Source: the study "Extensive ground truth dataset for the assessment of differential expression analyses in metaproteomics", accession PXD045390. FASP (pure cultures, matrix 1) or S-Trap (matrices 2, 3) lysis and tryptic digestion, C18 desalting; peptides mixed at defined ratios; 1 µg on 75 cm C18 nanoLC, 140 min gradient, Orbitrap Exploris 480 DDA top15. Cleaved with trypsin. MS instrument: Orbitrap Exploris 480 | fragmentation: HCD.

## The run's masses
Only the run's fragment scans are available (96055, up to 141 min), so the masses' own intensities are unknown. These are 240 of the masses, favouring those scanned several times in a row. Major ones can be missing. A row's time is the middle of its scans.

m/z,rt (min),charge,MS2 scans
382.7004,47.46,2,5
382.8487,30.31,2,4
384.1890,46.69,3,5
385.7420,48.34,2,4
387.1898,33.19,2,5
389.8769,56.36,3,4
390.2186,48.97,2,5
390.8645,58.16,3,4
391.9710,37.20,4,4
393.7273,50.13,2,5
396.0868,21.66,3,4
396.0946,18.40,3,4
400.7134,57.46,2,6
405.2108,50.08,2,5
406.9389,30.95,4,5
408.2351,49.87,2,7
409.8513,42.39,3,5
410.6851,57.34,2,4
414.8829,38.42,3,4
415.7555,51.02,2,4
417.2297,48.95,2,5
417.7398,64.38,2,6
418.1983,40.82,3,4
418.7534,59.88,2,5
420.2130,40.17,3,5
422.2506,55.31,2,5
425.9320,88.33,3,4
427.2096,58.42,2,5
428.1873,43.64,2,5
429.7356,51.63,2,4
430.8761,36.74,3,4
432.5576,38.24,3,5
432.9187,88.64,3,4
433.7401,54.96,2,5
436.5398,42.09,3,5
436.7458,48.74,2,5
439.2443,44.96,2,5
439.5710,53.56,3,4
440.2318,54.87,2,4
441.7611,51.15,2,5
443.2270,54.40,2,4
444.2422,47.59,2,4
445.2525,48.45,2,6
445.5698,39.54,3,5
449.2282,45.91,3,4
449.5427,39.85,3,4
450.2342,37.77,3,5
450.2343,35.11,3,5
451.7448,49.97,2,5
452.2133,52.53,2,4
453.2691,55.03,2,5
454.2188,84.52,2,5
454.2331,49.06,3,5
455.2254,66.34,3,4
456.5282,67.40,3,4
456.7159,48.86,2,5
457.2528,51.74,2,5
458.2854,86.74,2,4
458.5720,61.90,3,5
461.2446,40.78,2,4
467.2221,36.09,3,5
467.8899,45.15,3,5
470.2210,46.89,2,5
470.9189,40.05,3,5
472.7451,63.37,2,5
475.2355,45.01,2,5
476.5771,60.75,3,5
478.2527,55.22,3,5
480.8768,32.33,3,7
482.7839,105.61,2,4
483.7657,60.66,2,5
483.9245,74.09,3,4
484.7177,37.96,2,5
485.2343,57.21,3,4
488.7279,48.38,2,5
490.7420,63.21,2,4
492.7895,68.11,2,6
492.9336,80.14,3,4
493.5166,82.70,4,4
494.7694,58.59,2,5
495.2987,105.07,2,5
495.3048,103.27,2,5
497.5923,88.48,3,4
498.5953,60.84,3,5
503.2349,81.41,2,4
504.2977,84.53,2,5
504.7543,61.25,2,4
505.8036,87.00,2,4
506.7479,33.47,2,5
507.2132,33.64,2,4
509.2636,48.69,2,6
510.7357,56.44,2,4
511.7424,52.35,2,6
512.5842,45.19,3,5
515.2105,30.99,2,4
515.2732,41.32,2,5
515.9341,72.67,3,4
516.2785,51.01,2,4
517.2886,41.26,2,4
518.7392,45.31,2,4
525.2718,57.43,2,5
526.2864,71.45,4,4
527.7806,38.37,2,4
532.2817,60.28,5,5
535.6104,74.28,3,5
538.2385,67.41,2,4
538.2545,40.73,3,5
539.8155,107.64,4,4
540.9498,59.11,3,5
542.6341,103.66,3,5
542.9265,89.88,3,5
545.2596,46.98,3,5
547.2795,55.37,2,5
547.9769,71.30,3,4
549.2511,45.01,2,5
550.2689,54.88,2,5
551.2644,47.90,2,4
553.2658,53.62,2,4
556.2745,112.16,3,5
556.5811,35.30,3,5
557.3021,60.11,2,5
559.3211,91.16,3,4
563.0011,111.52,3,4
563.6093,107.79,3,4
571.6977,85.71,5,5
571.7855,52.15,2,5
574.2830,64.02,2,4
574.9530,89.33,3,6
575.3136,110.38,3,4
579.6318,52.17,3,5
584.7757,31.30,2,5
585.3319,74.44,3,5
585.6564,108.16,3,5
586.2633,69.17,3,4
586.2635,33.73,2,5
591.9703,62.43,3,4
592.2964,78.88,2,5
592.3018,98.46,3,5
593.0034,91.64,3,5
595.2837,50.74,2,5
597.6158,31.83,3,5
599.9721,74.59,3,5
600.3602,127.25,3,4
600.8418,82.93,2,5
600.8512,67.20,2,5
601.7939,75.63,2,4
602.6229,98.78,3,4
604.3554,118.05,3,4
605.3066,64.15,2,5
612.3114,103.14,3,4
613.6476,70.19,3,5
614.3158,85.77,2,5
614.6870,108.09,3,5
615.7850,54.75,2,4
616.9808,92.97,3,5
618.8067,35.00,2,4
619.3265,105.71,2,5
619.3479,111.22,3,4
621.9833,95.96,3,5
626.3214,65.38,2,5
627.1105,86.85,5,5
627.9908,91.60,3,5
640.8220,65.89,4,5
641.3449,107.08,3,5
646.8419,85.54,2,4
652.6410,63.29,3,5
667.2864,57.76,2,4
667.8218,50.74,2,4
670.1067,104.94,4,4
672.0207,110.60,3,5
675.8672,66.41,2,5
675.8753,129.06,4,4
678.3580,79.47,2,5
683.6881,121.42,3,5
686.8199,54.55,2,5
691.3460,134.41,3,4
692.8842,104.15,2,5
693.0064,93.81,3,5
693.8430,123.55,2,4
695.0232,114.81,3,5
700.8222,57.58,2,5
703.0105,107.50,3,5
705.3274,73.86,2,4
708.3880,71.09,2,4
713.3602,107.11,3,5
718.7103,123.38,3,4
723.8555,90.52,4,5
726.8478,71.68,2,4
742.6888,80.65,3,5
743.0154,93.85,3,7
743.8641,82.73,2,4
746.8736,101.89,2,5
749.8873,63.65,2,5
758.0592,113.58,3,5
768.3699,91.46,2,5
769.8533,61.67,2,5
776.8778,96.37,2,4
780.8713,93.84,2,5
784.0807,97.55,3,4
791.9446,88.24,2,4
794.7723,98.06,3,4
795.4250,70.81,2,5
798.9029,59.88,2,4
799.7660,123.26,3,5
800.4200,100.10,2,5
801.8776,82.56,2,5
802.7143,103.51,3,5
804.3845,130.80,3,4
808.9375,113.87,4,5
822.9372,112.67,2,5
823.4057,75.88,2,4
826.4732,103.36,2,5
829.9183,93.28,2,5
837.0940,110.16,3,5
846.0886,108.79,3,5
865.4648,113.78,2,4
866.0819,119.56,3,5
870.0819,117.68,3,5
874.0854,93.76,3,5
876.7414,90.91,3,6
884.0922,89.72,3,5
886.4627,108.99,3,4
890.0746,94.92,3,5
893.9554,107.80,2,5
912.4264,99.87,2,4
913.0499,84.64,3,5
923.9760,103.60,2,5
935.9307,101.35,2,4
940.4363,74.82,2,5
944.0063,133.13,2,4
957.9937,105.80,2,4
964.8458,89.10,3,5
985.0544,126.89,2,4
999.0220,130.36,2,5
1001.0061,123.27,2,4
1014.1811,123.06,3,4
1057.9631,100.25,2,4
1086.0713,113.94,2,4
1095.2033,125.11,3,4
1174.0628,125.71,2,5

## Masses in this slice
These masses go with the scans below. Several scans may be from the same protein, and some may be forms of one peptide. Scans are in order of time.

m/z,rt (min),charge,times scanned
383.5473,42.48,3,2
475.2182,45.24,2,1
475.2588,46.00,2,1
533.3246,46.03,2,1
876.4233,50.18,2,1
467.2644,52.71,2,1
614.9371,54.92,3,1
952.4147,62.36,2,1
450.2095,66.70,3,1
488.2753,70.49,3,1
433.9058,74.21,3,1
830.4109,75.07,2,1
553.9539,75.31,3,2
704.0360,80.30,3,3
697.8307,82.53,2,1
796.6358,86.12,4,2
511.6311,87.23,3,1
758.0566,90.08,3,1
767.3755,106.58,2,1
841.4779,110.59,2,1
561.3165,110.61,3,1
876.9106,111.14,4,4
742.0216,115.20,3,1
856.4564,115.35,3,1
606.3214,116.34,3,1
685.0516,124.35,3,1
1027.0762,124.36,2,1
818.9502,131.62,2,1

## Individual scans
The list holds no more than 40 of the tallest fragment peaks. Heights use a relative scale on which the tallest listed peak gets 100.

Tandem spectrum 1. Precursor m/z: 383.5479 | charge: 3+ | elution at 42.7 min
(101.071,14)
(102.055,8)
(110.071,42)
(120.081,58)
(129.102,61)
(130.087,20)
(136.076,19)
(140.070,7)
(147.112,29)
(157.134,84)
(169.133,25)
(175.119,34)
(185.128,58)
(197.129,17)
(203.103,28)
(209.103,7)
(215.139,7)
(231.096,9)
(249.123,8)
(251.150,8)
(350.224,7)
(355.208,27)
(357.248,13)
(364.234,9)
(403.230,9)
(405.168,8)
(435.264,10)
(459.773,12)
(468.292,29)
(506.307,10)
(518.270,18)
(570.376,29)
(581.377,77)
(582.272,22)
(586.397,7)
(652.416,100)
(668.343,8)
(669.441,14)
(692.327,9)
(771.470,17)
Sequence: not identified

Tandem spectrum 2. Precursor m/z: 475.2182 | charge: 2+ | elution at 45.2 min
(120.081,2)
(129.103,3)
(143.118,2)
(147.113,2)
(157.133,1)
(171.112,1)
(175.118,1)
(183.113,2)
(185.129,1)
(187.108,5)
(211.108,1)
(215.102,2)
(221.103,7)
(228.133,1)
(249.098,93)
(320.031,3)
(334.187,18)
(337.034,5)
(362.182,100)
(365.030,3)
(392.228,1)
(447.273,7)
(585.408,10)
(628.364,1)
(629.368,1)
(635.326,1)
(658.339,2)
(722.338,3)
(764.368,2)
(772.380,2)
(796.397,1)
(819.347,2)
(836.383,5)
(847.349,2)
Sequence: unassigned

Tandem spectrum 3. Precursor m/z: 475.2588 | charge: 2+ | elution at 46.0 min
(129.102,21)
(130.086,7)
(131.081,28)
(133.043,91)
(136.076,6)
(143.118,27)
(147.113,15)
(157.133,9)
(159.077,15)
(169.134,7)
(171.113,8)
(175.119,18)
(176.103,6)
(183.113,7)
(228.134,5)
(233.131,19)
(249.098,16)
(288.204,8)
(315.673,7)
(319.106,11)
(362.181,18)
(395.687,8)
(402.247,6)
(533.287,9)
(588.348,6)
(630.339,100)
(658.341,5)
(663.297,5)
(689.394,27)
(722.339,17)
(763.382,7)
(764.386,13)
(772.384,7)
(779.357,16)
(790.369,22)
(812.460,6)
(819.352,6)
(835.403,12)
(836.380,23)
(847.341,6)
Sequence: M(+15.99)ITATQIR (good, 90%)
Annotated peaks:
mz,ion
689.394,y6
233.131,a2
175.119,y1
288.204,y2
588.348,y5

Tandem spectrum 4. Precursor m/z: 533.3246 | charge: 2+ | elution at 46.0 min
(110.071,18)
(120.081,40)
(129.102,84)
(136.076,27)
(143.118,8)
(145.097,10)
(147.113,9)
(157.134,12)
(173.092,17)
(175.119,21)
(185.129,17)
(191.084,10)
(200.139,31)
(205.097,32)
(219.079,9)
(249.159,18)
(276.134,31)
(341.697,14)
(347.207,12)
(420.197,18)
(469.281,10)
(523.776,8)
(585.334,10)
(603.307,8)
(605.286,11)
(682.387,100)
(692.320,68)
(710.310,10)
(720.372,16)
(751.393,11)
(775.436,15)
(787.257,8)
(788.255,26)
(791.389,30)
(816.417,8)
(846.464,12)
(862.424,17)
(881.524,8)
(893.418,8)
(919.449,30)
Sequence: LAAKPPEALR (good, 90%)
Annotated peaks:
mz,ion
682.387,y6
175.119,y1
185.129,b2
341.697,y6(2+)
157.134,a2
585.334,y5
881.524,y8
Apparently also in the isolation window: FGAVSEETAR, charge 2, m/z 533.76; its peaks: b2 205.097, b3 276.134, y5 605.286, y6 692.320, y7 791.389, y8 862.424, y9 919.449

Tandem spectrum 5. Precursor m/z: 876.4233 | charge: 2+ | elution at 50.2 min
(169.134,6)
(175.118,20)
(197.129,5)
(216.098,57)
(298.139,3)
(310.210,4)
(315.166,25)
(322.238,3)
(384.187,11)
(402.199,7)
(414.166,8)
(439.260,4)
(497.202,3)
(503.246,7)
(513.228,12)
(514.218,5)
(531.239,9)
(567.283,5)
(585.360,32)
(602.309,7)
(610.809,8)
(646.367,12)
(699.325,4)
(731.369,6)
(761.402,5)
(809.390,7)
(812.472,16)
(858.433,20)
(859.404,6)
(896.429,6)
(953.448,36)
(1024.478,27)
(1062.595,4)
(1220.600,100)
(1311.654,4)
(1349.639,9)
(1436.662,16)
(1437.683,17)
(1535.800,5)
Sequence: TNVSEPVAGSGNATYQR via the M+1 peak (firm, 99%)
Annotated peaks:
mz,ion
1220.600,y12
216.098,b2
953.448,y9
1024.478,y10
315.166,b3
175.118,y1
1436.662,y14
513.228,b5-H2O
384.187,b4-H2O
1349.639,y13
531.239,b5
610.809,y12(2+)
809.390,y7
503.246,a5
402.199,b4
169.134,internal PV-CO
896.429,y8
514.218,b5-NH3
197.129,internal PV
567.283,y4
298.139,b3-NH3

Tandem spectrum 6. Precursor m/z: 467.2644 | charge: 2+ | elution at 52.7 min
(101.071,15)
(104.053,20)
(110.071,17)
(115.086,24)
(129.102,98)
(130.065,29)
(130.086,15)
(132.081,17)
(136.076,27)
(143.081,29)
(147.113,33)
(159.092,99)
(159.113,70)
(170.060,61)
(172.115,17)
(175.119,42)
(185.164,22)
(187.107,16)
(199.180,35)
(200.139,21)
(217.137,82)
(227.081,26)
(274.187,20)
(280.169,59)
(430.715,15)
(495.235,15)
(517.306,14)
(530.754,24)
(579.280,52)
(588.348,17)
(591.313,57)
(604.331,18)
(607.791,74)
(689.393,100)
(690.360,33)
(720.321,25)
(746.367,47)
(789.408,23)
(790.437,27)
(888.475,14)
Against scan 3, this peptide measures about 15.99 Da lighter. Shared peaks include that scan's y1, y5 and y6.
Sequence: MITATQIR (firm, 98%)
Annotated peaks:
mz,ion
689.393,y6
217.137,a2
175.119,y1
104.053,imm(M)
588.348,y5
101.071,imm(Q)
517.306,y4

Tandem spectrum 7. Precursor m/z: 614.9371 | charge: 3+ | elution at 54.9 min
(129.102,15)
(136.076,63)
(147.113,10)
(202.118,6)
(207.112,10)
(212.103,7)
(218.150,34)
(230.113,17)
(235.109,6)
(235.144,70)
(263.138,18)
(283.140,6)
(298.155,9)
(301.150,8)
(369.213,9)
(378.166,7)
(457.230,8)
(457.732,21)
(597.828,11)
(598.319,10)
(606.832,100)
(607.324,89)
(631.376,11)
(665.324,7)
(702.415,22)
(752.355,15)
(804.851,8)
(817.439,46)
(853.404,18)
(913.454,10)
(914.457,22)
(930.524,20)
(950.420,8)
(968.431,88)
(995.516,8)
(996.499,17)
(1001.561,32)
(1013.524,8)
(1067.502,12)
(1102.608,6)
Sequence: YAAEVEGHEAEMTYSR (tentative, 60%); or none of these (tentative, 40%)
Annotated peaks:
mz,ion
968.431,y8-H2O
136.076,imm(Y)
207.112,a2
804.851,y14(2+)
235.109,b2
Apparently also in the isolation window: YVDTSADNFAK, charge 2, m/z 615.78; its peaks: y1 147.113, y2 218.150, b2 263.138, b3 378.166, y6 665.324, y7 752.355, y8 853.404, y10 1067.502

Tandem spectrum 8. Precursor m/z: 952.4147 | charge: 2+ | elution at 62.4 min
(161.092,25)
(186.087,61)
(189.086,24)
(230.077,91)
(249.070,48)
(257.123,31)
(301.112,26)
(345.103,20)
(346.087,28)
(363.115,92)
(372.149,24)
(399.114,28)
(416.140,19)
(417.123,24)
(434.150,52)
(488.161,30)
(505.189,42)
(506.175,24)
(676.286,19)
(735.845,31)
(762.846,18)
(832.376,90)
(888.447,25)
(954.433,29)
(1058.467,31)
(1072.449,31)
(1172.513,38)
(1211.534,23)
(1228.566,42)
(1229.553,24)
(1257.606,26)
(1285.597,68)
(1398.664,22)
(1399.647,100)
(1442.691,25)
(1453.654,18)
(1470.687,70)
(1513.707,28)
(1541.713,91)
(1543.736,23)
Sequence: SSTDDGIRPENLNAANDD (good, 85%); or TSSDDGIRPENLNAANDD (speculative, 5%)
Another sequence also explains some of the peaks.
Annotated peaks for the first candidate:
mz,ion
1399.647,b13
363.115,y3
230.077,internal ND
1541.713,b15
832.376,b8
1470.687,b14
1285.597,b12
186.087,internal NA
434.150,y4
249.070,y2
505.189,y5
1228.566,y11
1172.513,b11
1058.467,b10
735.845,b14(2+)
257.123,internal NAA
1072.449,y10
488.161,b5-H2O
346.087,y3-NH3
1513.707,y14
301.112,internal AND
1257.606,a12
1442.691,a14
161.092,internal ST-CO
189.086,internal ST
417.123,y4-NH3
372.149,internal AAND
506.175,b5
1211.534,y11-NH3
1398.664,y13
345.103,y3-H2O
676.286,b7
416.140,y4-H2O
762.846,b15-NH3(2+)
1453.654,b14-NH3

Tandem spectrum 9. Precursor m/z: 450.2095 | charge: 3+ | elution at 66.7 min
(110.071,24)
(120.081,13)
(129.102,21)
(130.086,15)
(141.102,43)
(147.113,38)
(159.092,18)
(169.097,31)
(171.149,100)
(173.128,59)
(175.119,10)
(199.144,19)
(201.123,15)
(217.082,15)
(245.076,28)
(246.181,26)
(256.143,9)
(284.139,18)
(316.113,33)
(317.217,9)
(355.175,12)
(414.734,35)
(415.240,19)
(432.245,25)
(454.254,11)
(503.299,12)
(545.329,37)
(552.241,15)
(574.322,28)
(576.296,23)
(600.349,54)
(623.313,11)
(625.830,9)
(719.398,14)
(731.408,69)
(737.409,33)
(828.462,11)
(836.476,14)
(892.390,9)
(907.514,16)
Sequence: DEVYHENSDLK (good, 90%)
Annotated peaks:
mz,ion
147.113,y1
245.076,b2
110.071,imm(H)
576.296,y5
129.102,y1-H2O
130.086,y1-NH3
217.082,a2
Apparently also in the isolation window: VVDEAVHPWGIK, charge 3, m/z 450.58; its peaks: b2 199.144, y3 317.217, y4 503.299, y5 600.349, y6 737.409, y7 836.476, y8 907.514

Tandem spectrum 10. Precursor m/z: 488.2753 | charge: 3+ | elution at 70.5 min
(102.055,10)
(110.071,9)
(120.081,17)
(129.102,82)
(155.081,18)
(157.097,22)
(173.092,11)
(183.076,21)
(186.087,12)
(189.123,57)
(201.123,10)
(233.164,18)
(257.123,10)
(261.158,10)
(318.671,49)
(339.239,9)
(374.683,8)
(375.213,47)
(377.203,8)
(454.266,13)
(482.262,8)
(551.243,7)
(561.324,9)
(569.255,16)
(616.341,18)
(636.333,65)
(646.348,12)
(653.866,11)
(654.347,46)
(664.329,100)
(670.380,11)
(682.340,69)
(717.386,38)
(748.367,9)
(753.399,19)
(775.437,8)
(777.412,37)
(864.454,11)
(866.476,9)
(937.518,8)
Sequence: GVGQALALHAVEAAR (good, 90%)
Annotated peaks:
mz,ion
129.102,a2
636.333,b14-NH3(2+)
157.097,b2
753.399,y7
616.341,y6
653.866,y13(2+)
257.123,internal GQA
102.055,imm(E)
866.476,y8
110.071,imm(H)
561.324,y11(2+)
377.203,y7(2+)
937.518,y9

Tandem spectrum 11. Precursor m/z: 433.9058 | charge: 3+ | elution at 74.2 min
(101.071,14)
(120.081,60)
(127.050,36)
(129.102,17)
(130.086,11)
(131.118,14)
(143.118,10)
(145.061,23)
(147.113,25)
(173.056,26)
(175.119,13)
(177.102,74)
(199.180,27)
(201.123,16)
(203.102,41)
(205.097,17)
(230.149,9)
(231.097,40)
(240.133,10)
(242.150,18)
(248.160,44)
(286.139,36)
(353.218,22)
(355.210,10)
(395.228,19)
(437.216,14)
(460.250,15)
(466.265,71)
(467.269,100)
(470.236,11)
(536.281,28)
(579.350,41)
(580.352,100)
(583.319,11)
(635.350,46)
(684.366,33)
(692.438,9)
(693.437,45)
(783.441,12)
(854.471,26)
Sequence: GFLQAVTLDHAK (firm, 99%)
Annotated peaks:
mz,ion
177.102,a2
120.081,imm(F)
684.366,y6
854.471,y8
147.113,y1
129.102,y1-H2O
205.097,b2
201.123,y2-NH3
101.071,imm(Q)
437.216,internal LDHA
783.441,y7
470.236,y4
130.086,y1-NH3
583.319,y5
355.210,y3
Apparently also in the isolation window: GDLIAFTK, charge 2, m/z 432.74; its peaks: b2 173.056, y2 248.160, b3 286.139, y3 395.228, y4 466.265, y5 579.350, y6 692.438

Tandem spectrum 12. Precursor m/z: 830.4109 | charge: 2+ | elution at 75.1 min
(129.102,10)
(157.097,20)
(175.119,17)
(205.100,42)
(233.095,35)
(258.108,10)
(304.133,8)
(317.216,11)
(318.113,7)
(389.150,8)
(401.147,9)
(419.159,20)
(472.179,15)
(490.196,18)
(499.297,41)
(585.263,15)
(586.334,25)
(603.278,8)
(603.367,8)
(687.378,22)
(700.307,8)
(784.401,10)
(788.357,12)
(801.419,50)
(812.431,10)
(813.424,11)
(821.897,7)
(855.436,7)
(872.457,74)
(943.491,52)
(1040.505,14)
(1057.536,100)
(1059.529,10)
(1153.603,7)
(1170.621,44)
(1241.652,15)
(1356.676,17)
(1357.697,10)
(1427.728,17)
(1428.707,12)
Sequence: TMADALNAANTSPNIR (firm, 99%)
Annotated peaks:
mz,ion
1057.536,y10
872.457,y8
943.491,y9
801.419,y7
1170.621,y11
205.100,a2
499.297,y4
233.095,b2
586.334,y5
687.378,y6
419.159,b4
490.196,b5
1356.676,y13
175.119,y1
1427.728,y14
472.179,b5-H2O
1241.652,y12
585.263,b6-H2O
1040.505,y10-NH3
788.357,b8
784.401,y7-NH3
258.108,internal ADA
401.147,b4-H2O
304.133,b3
603.278,b6
389.150,internal MADA
821.897,precursor-NH3(2+)
855.436,y8-NH3
1153.603,y11-NH3
318.113,internal MAD

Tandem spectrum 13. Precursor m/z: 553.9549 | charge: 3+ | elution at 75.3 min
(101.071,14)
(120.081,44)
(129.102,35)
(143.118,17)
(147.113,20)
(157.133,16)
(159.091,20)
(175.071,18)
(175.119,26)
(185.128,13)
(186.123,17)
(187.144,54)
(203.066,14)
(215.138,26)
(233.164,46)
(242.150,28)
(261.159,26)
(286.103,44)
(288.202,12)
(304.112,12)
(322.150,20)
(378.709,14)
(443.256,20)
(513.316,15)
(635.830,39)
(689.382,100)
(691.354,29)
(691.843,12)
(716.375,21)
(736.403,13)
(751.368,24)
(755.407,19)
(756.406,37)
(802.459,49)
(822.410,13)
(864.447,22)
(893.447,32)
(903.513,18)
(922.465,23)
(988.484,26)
Sequence: IFEPGKWSSDQPLR (good, 90%)
Annotated peaks:
mz,ion
233.164,a2
120.081,imm(F)
635.830,y11(2+)
175.119,y1
261.159,b2
988.484,y8
159.091,imm(W)
513.316,y4
101.071,imm(Q)
691.843,y12-NH3(2+)
288.202,y2

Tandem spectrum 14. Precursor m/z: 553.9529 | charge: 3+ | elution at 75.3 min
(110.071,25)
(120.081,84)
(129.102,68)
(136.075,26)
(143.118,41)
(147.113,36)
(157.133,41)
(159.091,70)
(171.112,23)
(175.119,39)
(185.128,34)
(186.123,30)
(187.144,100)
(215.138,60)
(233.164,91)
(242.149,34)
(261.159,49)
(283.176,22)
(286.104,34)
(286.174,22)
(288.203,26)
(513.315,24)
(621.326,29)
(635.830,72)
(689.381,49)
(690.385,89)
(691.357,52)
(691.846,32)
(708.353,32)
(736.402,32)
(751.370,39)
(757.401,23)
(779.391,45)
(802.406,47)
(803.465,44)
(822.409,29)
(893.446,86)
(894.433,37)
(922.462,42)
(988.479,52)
Same precursor as scan 13 and at about the same time. The peaks in common include scan 13's b2, y1, y2, y4, y8 and y11(2+).
Sequence: IFEPGKWSSDQPLR (firm, 99%)
Annotated peaks:
mz,ion
233.164,a2
120.081,imm(F)
635.830,y11(2+)
159.091,imm(W)
988.479,y8
261.159,b2
802.406,y7
175.119,y1
288.203,y2
513.315,y4
283.176,internal PGK

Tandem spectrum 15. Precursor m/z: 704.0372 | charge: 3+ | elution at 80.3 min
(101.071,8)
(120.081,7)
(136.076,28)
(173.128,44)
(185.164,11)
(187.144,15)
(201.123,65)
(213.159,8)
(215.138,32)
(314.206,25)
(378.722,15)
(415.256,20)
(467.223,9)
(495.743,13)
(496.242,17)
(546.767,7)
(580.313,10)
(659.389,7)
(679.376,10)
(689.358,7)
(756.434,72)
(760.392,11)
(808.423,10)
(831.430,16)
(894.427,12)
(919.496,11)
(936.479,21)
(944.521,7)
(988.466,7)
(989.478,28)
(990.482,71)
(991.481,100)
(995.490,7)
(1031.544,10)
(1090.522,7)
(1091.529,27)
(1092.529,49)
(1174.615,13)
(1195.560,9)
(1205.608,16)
Sequence: TDHIIVEQPSAYPGVQSIR (good, 90%)
Annotated peaks:
mz,ion
756.434,y7
136.076,imm(Y)
936.479,b8
378.722,y7(2+)
1174.615,y11
919.496,y8
580.313,b5
679.376,b6
808.423,b7
467.223,b4
101.071,imm(Q)
659.389,y6

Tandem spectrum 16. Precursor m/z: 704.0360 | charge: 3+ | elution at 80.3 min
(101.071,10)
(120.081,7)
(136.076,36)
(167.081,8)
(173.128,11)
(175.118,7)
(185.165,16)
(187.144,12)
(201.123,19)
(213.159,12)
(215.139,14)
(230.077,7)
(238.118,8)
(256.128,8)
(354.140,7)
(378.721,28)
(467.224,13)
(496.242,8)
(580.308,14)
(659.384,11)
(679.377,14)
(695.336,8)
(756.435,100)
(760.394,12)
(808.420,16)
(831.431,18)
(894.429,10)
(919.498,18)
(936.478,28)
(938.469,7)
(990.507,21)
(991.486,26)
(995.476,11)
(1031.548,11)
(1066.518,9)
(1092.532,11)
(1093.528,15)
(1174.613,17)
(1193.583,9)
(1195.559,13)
Same precursor as scan 15 and at about the same time. Shared peaks include scan 15's b6, b7, b8, y6, y7, y7(2+), y8 and y11.
Sequence: TDHIIVEQPSAYPGVQSIR (firm, 99%)
Annotated peaks:
mz,ion
756.435,y7
136.076,imm(Y)
936.478,b8
378.721,y7(2+)
201.123,internal SI
919.498,y8
1174.613,y11
185.165,internal IV-CO
808.420,b7
679.377,b6
580.308,b5
467.224,b4
213.159,internal IV
659.384,y6
173.128,internal SI-CO
101.071,imm(Q)
238.118,internal PSA-H2O
256.128,internal PSA
354.140,b3
175.118,y1

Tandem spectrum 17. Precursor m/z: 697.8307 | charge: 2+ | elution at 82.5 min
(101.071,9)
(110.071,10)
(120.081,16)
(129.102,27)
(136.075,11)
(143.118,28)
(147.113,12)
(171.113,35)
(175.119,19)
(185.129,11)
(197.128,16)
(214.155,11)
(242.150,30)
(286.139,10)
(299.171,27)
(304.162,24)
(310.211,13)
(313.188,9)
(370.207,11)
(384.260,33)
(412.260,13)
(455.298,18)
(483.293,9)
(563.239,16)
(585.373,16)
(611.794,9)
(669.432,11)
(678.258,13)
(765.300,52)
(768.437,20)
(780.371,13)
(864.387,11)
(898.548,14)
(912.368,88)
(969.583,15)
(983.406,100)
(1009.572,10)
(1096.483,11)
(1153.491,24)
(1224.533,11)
Sequence: GLAGLAFSDSGDER (firm, 99%)
Annotated peaks:
mz,ion
983.406,y9
912.368,y8
765.300,y7
171.113,b2
384.260,a5
242.150,b3
143.118,a2
299.171,b4
304.162,y2
175.119,y1
455.298,a6
563.239,y5
120.081,imm(F)
412.260,b5
214.155,a3
185.129,internal LA
1096.483,y10
483.293,b6
313.188,internal AGLA

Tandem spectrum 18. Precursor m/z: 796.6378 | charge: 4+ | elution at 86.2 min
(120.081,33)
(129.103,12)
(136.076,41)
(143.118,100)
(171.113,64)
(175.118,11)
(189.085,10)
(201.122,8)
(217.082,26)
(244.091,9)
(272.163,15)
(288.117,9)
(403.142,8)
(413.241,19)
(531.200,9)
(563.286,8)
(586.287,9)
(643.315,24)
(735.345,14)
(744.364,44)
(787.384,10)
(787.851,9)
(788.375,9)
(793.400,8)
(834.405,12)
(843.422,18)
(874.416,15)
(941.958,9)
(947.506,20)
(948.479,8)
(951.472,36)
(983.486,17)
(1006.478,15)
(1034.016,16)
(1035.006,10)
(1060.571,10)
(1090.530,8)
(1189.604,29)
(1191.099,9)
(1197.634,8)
Sequence: unidentified

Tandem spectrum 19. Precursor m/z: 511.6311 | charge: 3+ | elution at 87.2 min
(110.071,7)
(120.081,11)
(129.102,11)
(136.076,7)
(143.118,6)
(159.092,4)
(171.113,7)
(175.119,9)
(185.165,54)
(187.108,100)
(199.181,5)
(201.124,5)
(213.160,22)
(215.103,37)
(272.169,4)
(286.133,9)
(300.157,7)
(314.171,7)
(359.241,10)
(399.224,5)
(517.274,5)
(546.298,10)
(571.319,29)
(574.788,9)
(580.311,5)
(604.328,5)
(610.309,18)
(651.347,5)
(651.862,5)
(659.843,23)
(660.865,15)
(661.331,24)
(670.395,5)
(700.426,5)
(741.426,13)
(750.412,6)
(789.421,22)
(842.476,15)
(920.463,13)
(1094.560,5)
Sequence: LVIIDHTAVPDALR (firm, 99%)
Annotated peaks:
mz,ion
185.165,a2
571.319,y5
213.160,b2
660.865,y12(2+)
842.476,y8
741.426,y7
359.241,y3
175.119,y1
300.157,internal DAL
110.071,imm(H)
670.395,y6
651.862,y12-H2O(2+)
1094.560,y10
604.328,y11(2+)

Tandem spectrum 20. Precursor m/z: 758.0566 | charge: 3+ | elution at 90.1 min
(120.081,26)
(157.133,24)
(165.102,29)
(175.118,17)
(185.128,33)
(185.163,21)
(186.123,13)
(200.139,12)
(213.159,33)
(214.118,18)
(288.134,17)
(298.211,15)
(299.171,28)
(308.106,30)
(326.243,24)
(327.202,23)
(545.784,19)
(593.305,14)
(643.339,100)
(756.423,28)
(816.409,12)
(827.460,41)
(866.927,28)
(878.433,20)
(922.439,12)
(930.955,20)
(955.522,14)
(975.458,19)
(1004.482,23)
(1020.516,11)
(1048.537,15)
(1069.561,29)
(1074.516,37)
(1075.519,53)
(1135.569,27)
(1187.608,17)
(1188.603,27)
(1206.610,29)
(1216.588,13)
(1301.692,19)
Sequence: IANLQTDITPDGPDYDIVRR (good, 90%)
Annotated peaks:
mz,ion
185.128,b2
299.171,b3
866.927,y15(2+)
157.133,a2
930.955,y16(2+)
545.784,y9(2+)
175.118,y1
816.409,y14(2+)
922.439,y16-NH3(2+)

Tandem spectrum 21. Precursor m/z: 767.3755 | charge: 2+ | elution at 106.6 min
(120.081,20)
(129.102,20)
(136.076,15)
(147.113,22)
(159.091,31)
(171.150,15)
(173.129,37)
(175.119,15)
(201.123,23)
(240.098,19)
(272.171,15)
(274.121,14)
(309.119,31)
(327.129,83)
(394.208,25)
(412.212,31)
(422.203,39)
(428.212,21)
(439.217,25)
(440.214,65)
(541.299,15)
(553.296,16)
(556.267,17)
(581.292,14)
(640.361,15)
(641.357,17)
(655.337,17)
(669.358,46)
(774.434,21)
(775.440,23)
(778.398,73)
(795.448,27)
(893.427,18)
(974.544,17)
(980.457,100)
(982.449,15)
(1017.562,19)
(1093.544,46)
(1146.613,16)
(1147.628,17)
Sequence: none found

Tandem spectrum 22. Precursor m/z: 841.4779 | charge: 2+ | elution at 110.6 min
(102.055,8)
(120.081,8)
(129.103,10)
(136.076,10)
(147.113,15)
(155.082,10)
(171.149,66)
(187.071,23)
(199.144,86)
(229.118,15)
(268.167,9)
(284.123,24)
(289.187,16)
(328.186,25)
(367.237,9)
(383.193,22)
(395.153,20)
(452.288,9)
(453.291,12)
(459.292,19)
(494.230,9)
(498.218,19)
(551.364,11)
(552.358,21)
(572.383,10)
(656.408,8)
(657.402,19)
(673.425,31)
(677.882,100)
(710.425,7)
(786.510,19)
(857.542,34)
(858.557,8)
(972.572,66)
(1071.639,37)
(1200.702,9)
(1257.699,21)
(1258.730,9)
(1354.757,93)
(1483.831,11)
Sequence: VVEPGEVDALTLGLAAK (good, 90%)
Annotated peaks:
mz,ion
677.882,y14(2+)
1354.757,y14
199.144,b2
171.149,a2
972.572,y10
1071.639,y11
857.542,y9
673.425,y7
328.186,b3
284.123,internal EPG
187.071,internal GE
383.193,internal VEPG
1257.699,y13
786.510,y8
459.292,y5
498.218,internal PGEVD
289.187,y3
147.113,y1
229.118,internal VE
155.082,internal PG
129.103,y1-H2O
102.055,imm(E)

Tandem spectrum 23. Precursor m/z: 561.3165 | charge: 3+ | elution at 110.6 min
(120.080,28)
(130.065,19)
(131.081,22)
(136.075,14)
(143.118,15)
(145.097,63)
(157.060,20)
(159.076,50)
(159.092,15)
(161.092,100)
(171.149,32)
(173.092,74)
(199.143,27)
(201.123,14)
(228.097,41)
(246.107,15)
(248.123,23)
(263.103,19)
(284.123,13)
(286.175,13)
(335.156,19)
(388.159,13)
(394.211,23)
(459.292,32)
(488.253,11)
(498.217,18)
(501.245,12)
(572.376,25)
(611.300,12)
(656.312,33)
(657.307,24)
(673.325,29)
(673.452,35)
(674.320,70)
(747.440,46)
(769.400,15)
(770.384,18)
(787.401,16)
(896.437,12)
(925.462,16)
Sequence: VVEPGEVDALTLGLAAK (good, 90%)
Annotated peaks:
mz,ion
145.097,y3(2+)
459.292,y5
171.149,a2
199.143,b2
572.376,y6
201.123,y2-NH3
611.300,b6
896.437,b9
Apparently also in the isolation window: TALSNWISSAA, charge 2, m/z 560.78; its peaks: y2 161.092, b2 173.092, y3 248.123, b3 286.175, y4 335.156, b6 673.325

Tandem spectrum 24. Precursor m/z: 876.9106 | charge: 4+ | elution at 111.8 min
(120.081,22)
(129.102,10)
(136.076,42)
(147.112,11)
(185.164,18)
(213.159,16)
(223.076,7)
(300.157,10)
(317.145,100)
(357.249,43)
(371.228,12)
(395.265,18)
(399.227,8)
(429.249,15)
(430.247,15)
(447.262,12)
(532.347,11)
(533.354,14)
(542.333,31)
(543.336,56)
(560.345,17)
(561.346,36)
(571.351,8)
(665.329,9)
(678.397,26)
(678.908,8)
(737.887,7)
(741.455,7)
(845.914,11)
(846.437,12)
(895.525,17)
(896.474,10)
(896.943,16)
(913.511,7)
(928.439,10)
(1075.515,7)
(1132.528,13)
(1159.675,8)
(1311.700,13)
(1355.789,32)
Sequence: no confident match

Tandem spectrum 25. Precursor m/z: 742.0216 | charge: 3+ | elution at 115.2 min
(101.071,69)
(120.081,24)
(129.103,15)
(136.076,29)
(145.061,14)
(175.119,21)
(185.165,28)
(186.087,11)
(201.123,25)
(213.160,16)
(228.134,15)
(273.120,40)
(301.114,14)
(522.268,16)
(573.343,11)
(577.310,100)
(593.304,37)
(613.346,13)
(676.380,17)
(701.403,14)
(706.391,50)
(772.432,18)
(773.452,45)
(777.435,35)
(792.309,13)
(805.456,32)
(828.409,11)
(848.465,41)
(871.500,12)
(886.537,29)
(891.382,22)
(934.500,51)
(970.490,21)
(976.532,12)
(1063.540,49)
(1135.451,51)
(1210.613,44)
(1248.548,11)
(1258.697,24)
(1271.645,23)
Sequence: WPNAC(+57.02)YVEDLQATVPYAAR (firm, 99%)
Annotated peaks:
mz,ion
577.310,y5
101.071,imm(Q)
1135.451,b9
848.465,y8
777.435,y7
136.076,imm(Y)
891.382,b7
175.119,y1
676.380,y6
792.309,b6
976.532,y9
1248.548,b10

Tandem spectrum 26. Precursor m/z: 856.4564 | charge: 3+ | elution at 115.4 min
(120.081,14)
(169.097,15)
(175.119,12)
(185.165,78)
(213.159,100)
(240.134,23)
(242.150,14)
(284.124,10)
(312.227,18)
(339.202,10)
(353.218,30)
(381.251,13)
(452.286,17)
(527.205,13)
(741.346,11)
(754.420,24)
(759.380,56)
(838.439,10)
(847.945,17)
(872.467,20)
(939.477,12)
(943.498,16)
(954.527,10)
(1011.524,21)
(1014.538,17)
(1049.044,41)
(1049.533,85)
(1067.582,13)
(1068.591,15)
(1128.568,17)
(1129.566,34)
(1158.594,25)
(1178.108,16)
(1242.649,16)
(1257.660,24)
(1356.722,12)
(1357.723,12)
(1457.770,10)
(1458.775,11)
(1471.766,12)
Sequence: none found
A peptide near this m/z would explain some peaks: QLASALDAALPGMIADR, charge 2, m/z 856.96; its peaks: y1 175.119, b2 242.150, y7 759.380, y8 872.467, y9 943.498, b10 954.527, y10 1014.538, y11 1129.566, y12 1242.649, y15 1471.766

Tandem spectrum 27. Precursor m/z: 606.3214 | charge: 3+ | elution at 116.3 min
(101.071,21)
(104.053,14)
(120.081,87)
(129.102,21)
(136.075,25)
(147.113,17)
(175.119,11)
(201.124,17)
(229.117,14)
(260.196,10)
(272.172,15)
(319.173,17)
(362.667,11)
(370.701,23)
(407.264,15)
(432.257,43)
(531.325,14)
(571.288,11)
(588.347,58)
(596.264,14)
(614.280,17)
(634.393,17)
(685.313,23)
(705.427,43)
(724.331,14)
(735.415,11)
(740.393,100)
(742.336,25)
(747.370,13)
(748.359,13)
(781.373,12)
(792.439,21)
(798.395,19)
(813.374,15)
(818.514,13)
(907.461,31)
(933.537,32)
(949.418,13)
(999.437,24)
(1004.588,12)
Sequence: TPQDATQAADLAQVFLK (firm, 99%)
Annotated peaks:
mz,ion
120.081,imm(F)
705.427,y6
933.537,y8
742.336,b7
999.437,b10
129.102,y1-H2O
101.071,imm(Q)
147.113,y1
614.280,b6
634.393,y5
813.374,b8
407.264,y3
724.331,b7-H2O
596.264,b6-H2O
818.514,y7
1004.588,y9
260.196,y2

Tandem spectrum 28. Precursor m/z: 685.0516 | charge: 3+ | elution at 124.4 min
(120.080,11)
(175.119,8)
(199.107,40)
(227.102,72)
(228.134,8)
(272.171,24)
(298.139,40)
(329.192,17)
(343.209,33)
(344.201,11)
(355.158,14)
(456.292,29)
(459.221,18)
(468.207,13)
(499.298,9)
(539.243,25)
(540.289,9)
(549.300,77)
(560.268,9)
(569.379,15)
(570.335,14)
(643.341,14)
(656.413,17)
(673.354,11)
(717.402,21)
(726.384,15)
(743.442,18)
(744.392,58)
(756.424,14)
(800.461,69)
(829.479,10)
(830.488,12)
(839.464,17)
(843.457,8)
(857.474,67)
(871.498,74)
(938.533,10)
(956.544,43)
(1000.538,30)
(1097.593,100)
Sequence: TPFVDLALVPEAGSSLLAPR (firm, 99%)
Annotated peaks:
mz,ion
1097.593,y11
549.300,y11(2+)
871.498,y9
227.102,internal PE
800.461,y8
857.474,b8
744.392,b7
956.544,b9
298.139,internal PEA
199.107,b2
343.209,y3
1000.538,y10
456.292,y4
272.171,y2
743.442,y7
459.221,internal PFVD
839.464,b8-H2O
656.413,y6
726.384,b7-H2O
569.379,y5
643.341,internal PFVDLA
355.158,internal PEAG
673.354,b6
120.080,imm(F)
938.533,b9-H2O
829.479,a8
560.268,b5
540.289,y11-H2O(2+)
175.119,y1

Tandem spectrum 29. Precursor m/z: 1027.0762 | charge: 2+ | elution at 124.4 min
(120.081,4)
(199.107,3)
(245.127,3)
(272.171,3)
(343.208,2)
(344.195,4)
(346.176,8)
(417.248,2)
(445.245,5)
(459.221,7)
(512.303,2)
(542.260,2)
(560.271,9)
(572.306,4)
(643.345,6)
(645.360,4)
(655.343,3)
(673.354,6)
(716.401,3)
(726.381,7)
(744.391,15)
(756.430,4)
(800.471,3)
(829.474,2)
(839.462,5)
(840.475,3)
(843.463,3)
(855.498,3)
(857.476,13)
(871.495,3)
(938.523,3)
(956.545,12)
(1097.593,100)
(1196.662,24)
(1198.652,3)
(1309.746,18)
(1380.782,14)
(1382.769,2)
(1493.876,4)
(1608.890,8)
The same neutral mass as scan 28, in a different charge state and at about the same time. Shared peaks include scan 28's b6, b7, b8, b9, y2, y3, y9 and y11.
Sequence: TPFVDLALVPEAGSSLLAPR (good, 85%); or TPFVDLALVPEAASSLVAPR (speculative, 15%)
Another sequence also explains some of the peaks.
Annotated peaks for the first candidate:
mz,ion
1097.593,y11
1196.662,y12
1309.746,y13
744.391,b7
1380.782,y14
857.476,b8
956.545,b9
560.271,b5
346.176,b3
1608.890,y16
459.221,internal PFVD
726.381,b7-H2O
673.354,b6
643.345,internal PFVDLA
839.462,b8-H2O
445.245,b4
344.195,internal PFV
120.081,imm(F)
572.306,internal PFVDL
645.360,a6
1493.876,y15
871.495,y9
655.343,b6-H2O
199.107,b2
245.127,internal PF
272.171,y2
716.401,a7
417.248,a4
343.208,y3
542.260,b5-H2O

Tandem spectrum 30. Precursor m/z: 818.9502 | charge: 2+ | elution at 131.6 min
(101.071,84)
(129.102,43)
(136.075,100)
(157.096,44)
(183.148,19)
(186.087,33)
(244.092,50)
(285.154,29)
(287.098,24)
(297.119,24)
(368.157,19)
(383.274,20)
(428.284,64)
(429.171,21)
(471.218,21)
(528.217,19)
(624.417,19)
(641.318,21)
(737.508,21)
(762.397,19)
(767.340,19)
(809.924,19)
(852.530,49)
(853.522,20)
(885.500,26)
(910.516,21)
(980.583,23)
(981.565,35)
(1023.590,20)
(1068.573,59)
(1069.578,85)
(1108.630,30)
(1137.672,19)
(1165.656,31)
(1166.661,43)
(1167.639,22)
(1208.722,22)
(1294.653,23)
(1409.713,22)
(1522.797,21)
Sequence: not identified

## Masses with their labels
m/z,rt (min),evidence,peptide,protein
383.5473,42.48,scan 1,unknown,-
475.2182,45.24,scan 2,unknown,-
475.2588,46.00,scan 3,M(+15.99)ITATQIR,Helix-turn-helix domain-containing protein (Q1MIR1)
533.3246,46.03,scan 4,LAAKPPEALR,Enoyl-CoA hydratase/isomerase (Q1MKP1)
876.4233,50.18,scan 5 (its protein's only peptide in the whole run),TNVSEPVAGSGNATYQR via the M+1 peak,rcpA (rests on one peptide)
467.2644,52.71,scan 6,MITATQIR,Helix-turn-helix domain-containing protein (Q1MIR1)
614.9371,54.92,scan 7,YAAEVEGHEAEMTYSR (uncertain),"N-acetyltransferase domain-containing protein (Q1MCT4), if the peptide is right"
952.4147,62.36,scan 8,SSTDDGIRPENLNAANDD,-
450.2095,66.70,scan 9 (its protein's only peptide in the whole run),DEVYHENSDLK,dnaB (rests on one peptide)
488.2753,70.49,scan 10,GVGQALALHAVEAAR,N-acetyltransferase domain-containing protein (Q1MCT4)
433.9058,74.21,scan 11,GFLQAVTLDHAK,methylated-DNA--[protein]-cysteine S-methyltransferase (Q1MBI9)
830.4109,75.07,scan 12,TMADALNAANTSPNIR,Enoyl-CoA hydratase/isomerase (Q1MKP1)
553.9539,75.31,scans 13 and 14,IFEPGKWSSDQPLR,methylated-DNA--[protein]-cysteine S-methyltransferase (Q1MBI9)
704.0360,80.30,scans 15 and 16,TDHIIVEQPSAYPGVQSIR,Enoyl-CoA hydratase/isomerase (Q1MKP1)
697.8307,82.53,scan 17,GLAGLAFSDSGDER,methylated-DNA--[protein]-cysteine S-methyltransferase (Q1MBI9)
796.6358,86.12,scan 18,unknown,-
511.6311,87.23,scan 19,LVIIDHTAVPDALR,N-acetyltransferase domain-containing protein (Q1MCT4)
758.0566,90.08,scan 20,IANLQTDITPDGPDYDIVRR,methylated-DNA--[protein]-cysteine S-methyltransferase (Q1MBI9)
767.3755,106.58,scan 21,unknown,-
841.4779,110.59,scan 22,VVEPGEVDALTLGLAAK,Enoyl-CoA hydratase/isomerase (Q1MKP1)
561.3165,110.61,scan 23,VVEPGEVDALTLGLAAK,Enoyl-CoA hydratase/isomerase (Q1MKP1)
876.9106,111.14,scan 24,unknown,-
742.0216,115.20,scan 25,WPNAC(+57.02)YVEDLQATVPYAAR,methylated-DNA--[protein]-cysteine S-methyltransferase (Q1MBI9)
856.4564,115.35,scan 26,unknown,-
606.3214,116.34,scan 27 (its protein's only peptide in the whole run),TPQDATQAADLAQVFLK,rcpA (rests on one peptide)
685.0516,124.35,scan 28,TPFVDLALVPEAGSSLLAPR,Enoyl-CoA hydratase/isomerase (Q1MKP1)
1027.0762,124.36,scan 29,TPFVDLALVPEAGSSLLAPR,Enoyl-CoA hydratase/isomerase (Q1MKP1)
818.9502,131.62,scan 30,unknown,-

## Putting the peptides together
- Scans 4, 12, 15, 16, 22, 23, 28 and 29: 5 peptides of Enoyl-CoA hydratase/isomerase (RL0966, Q1MKP1, Rhizobium johnstonii). These scans cover residues 2-20, 37-52, 132-151 and 182-208 of its 251 residues.
- Scans 5 and 27: 2 peptides of Pilus assembly protein (rcpA, Q1MMU9, Rhizobium johnstonii). These scans cover residues 165-181 and 365-381 of its 501 residues.
- Scans 10 and 19: 2 peptides of N-acetyltransferase domain-containing protein (RL3756, Q1MCT4, Rhizobium johnstonii). These scans cover residues 34-47 and 50-64 of its 92 residues. Scan 7 may belong here too.
- Scans 11, 13, 14, 17, 20 and 25: 5 peptides of methylated-DNA--[protein]-cysteine S-methyltransferase (RL4205, Q1MBI9, Rhizobium johnstonii). These scans cover residues 26-45, 88-99, 168-181 and 191-223 of its 312 residues.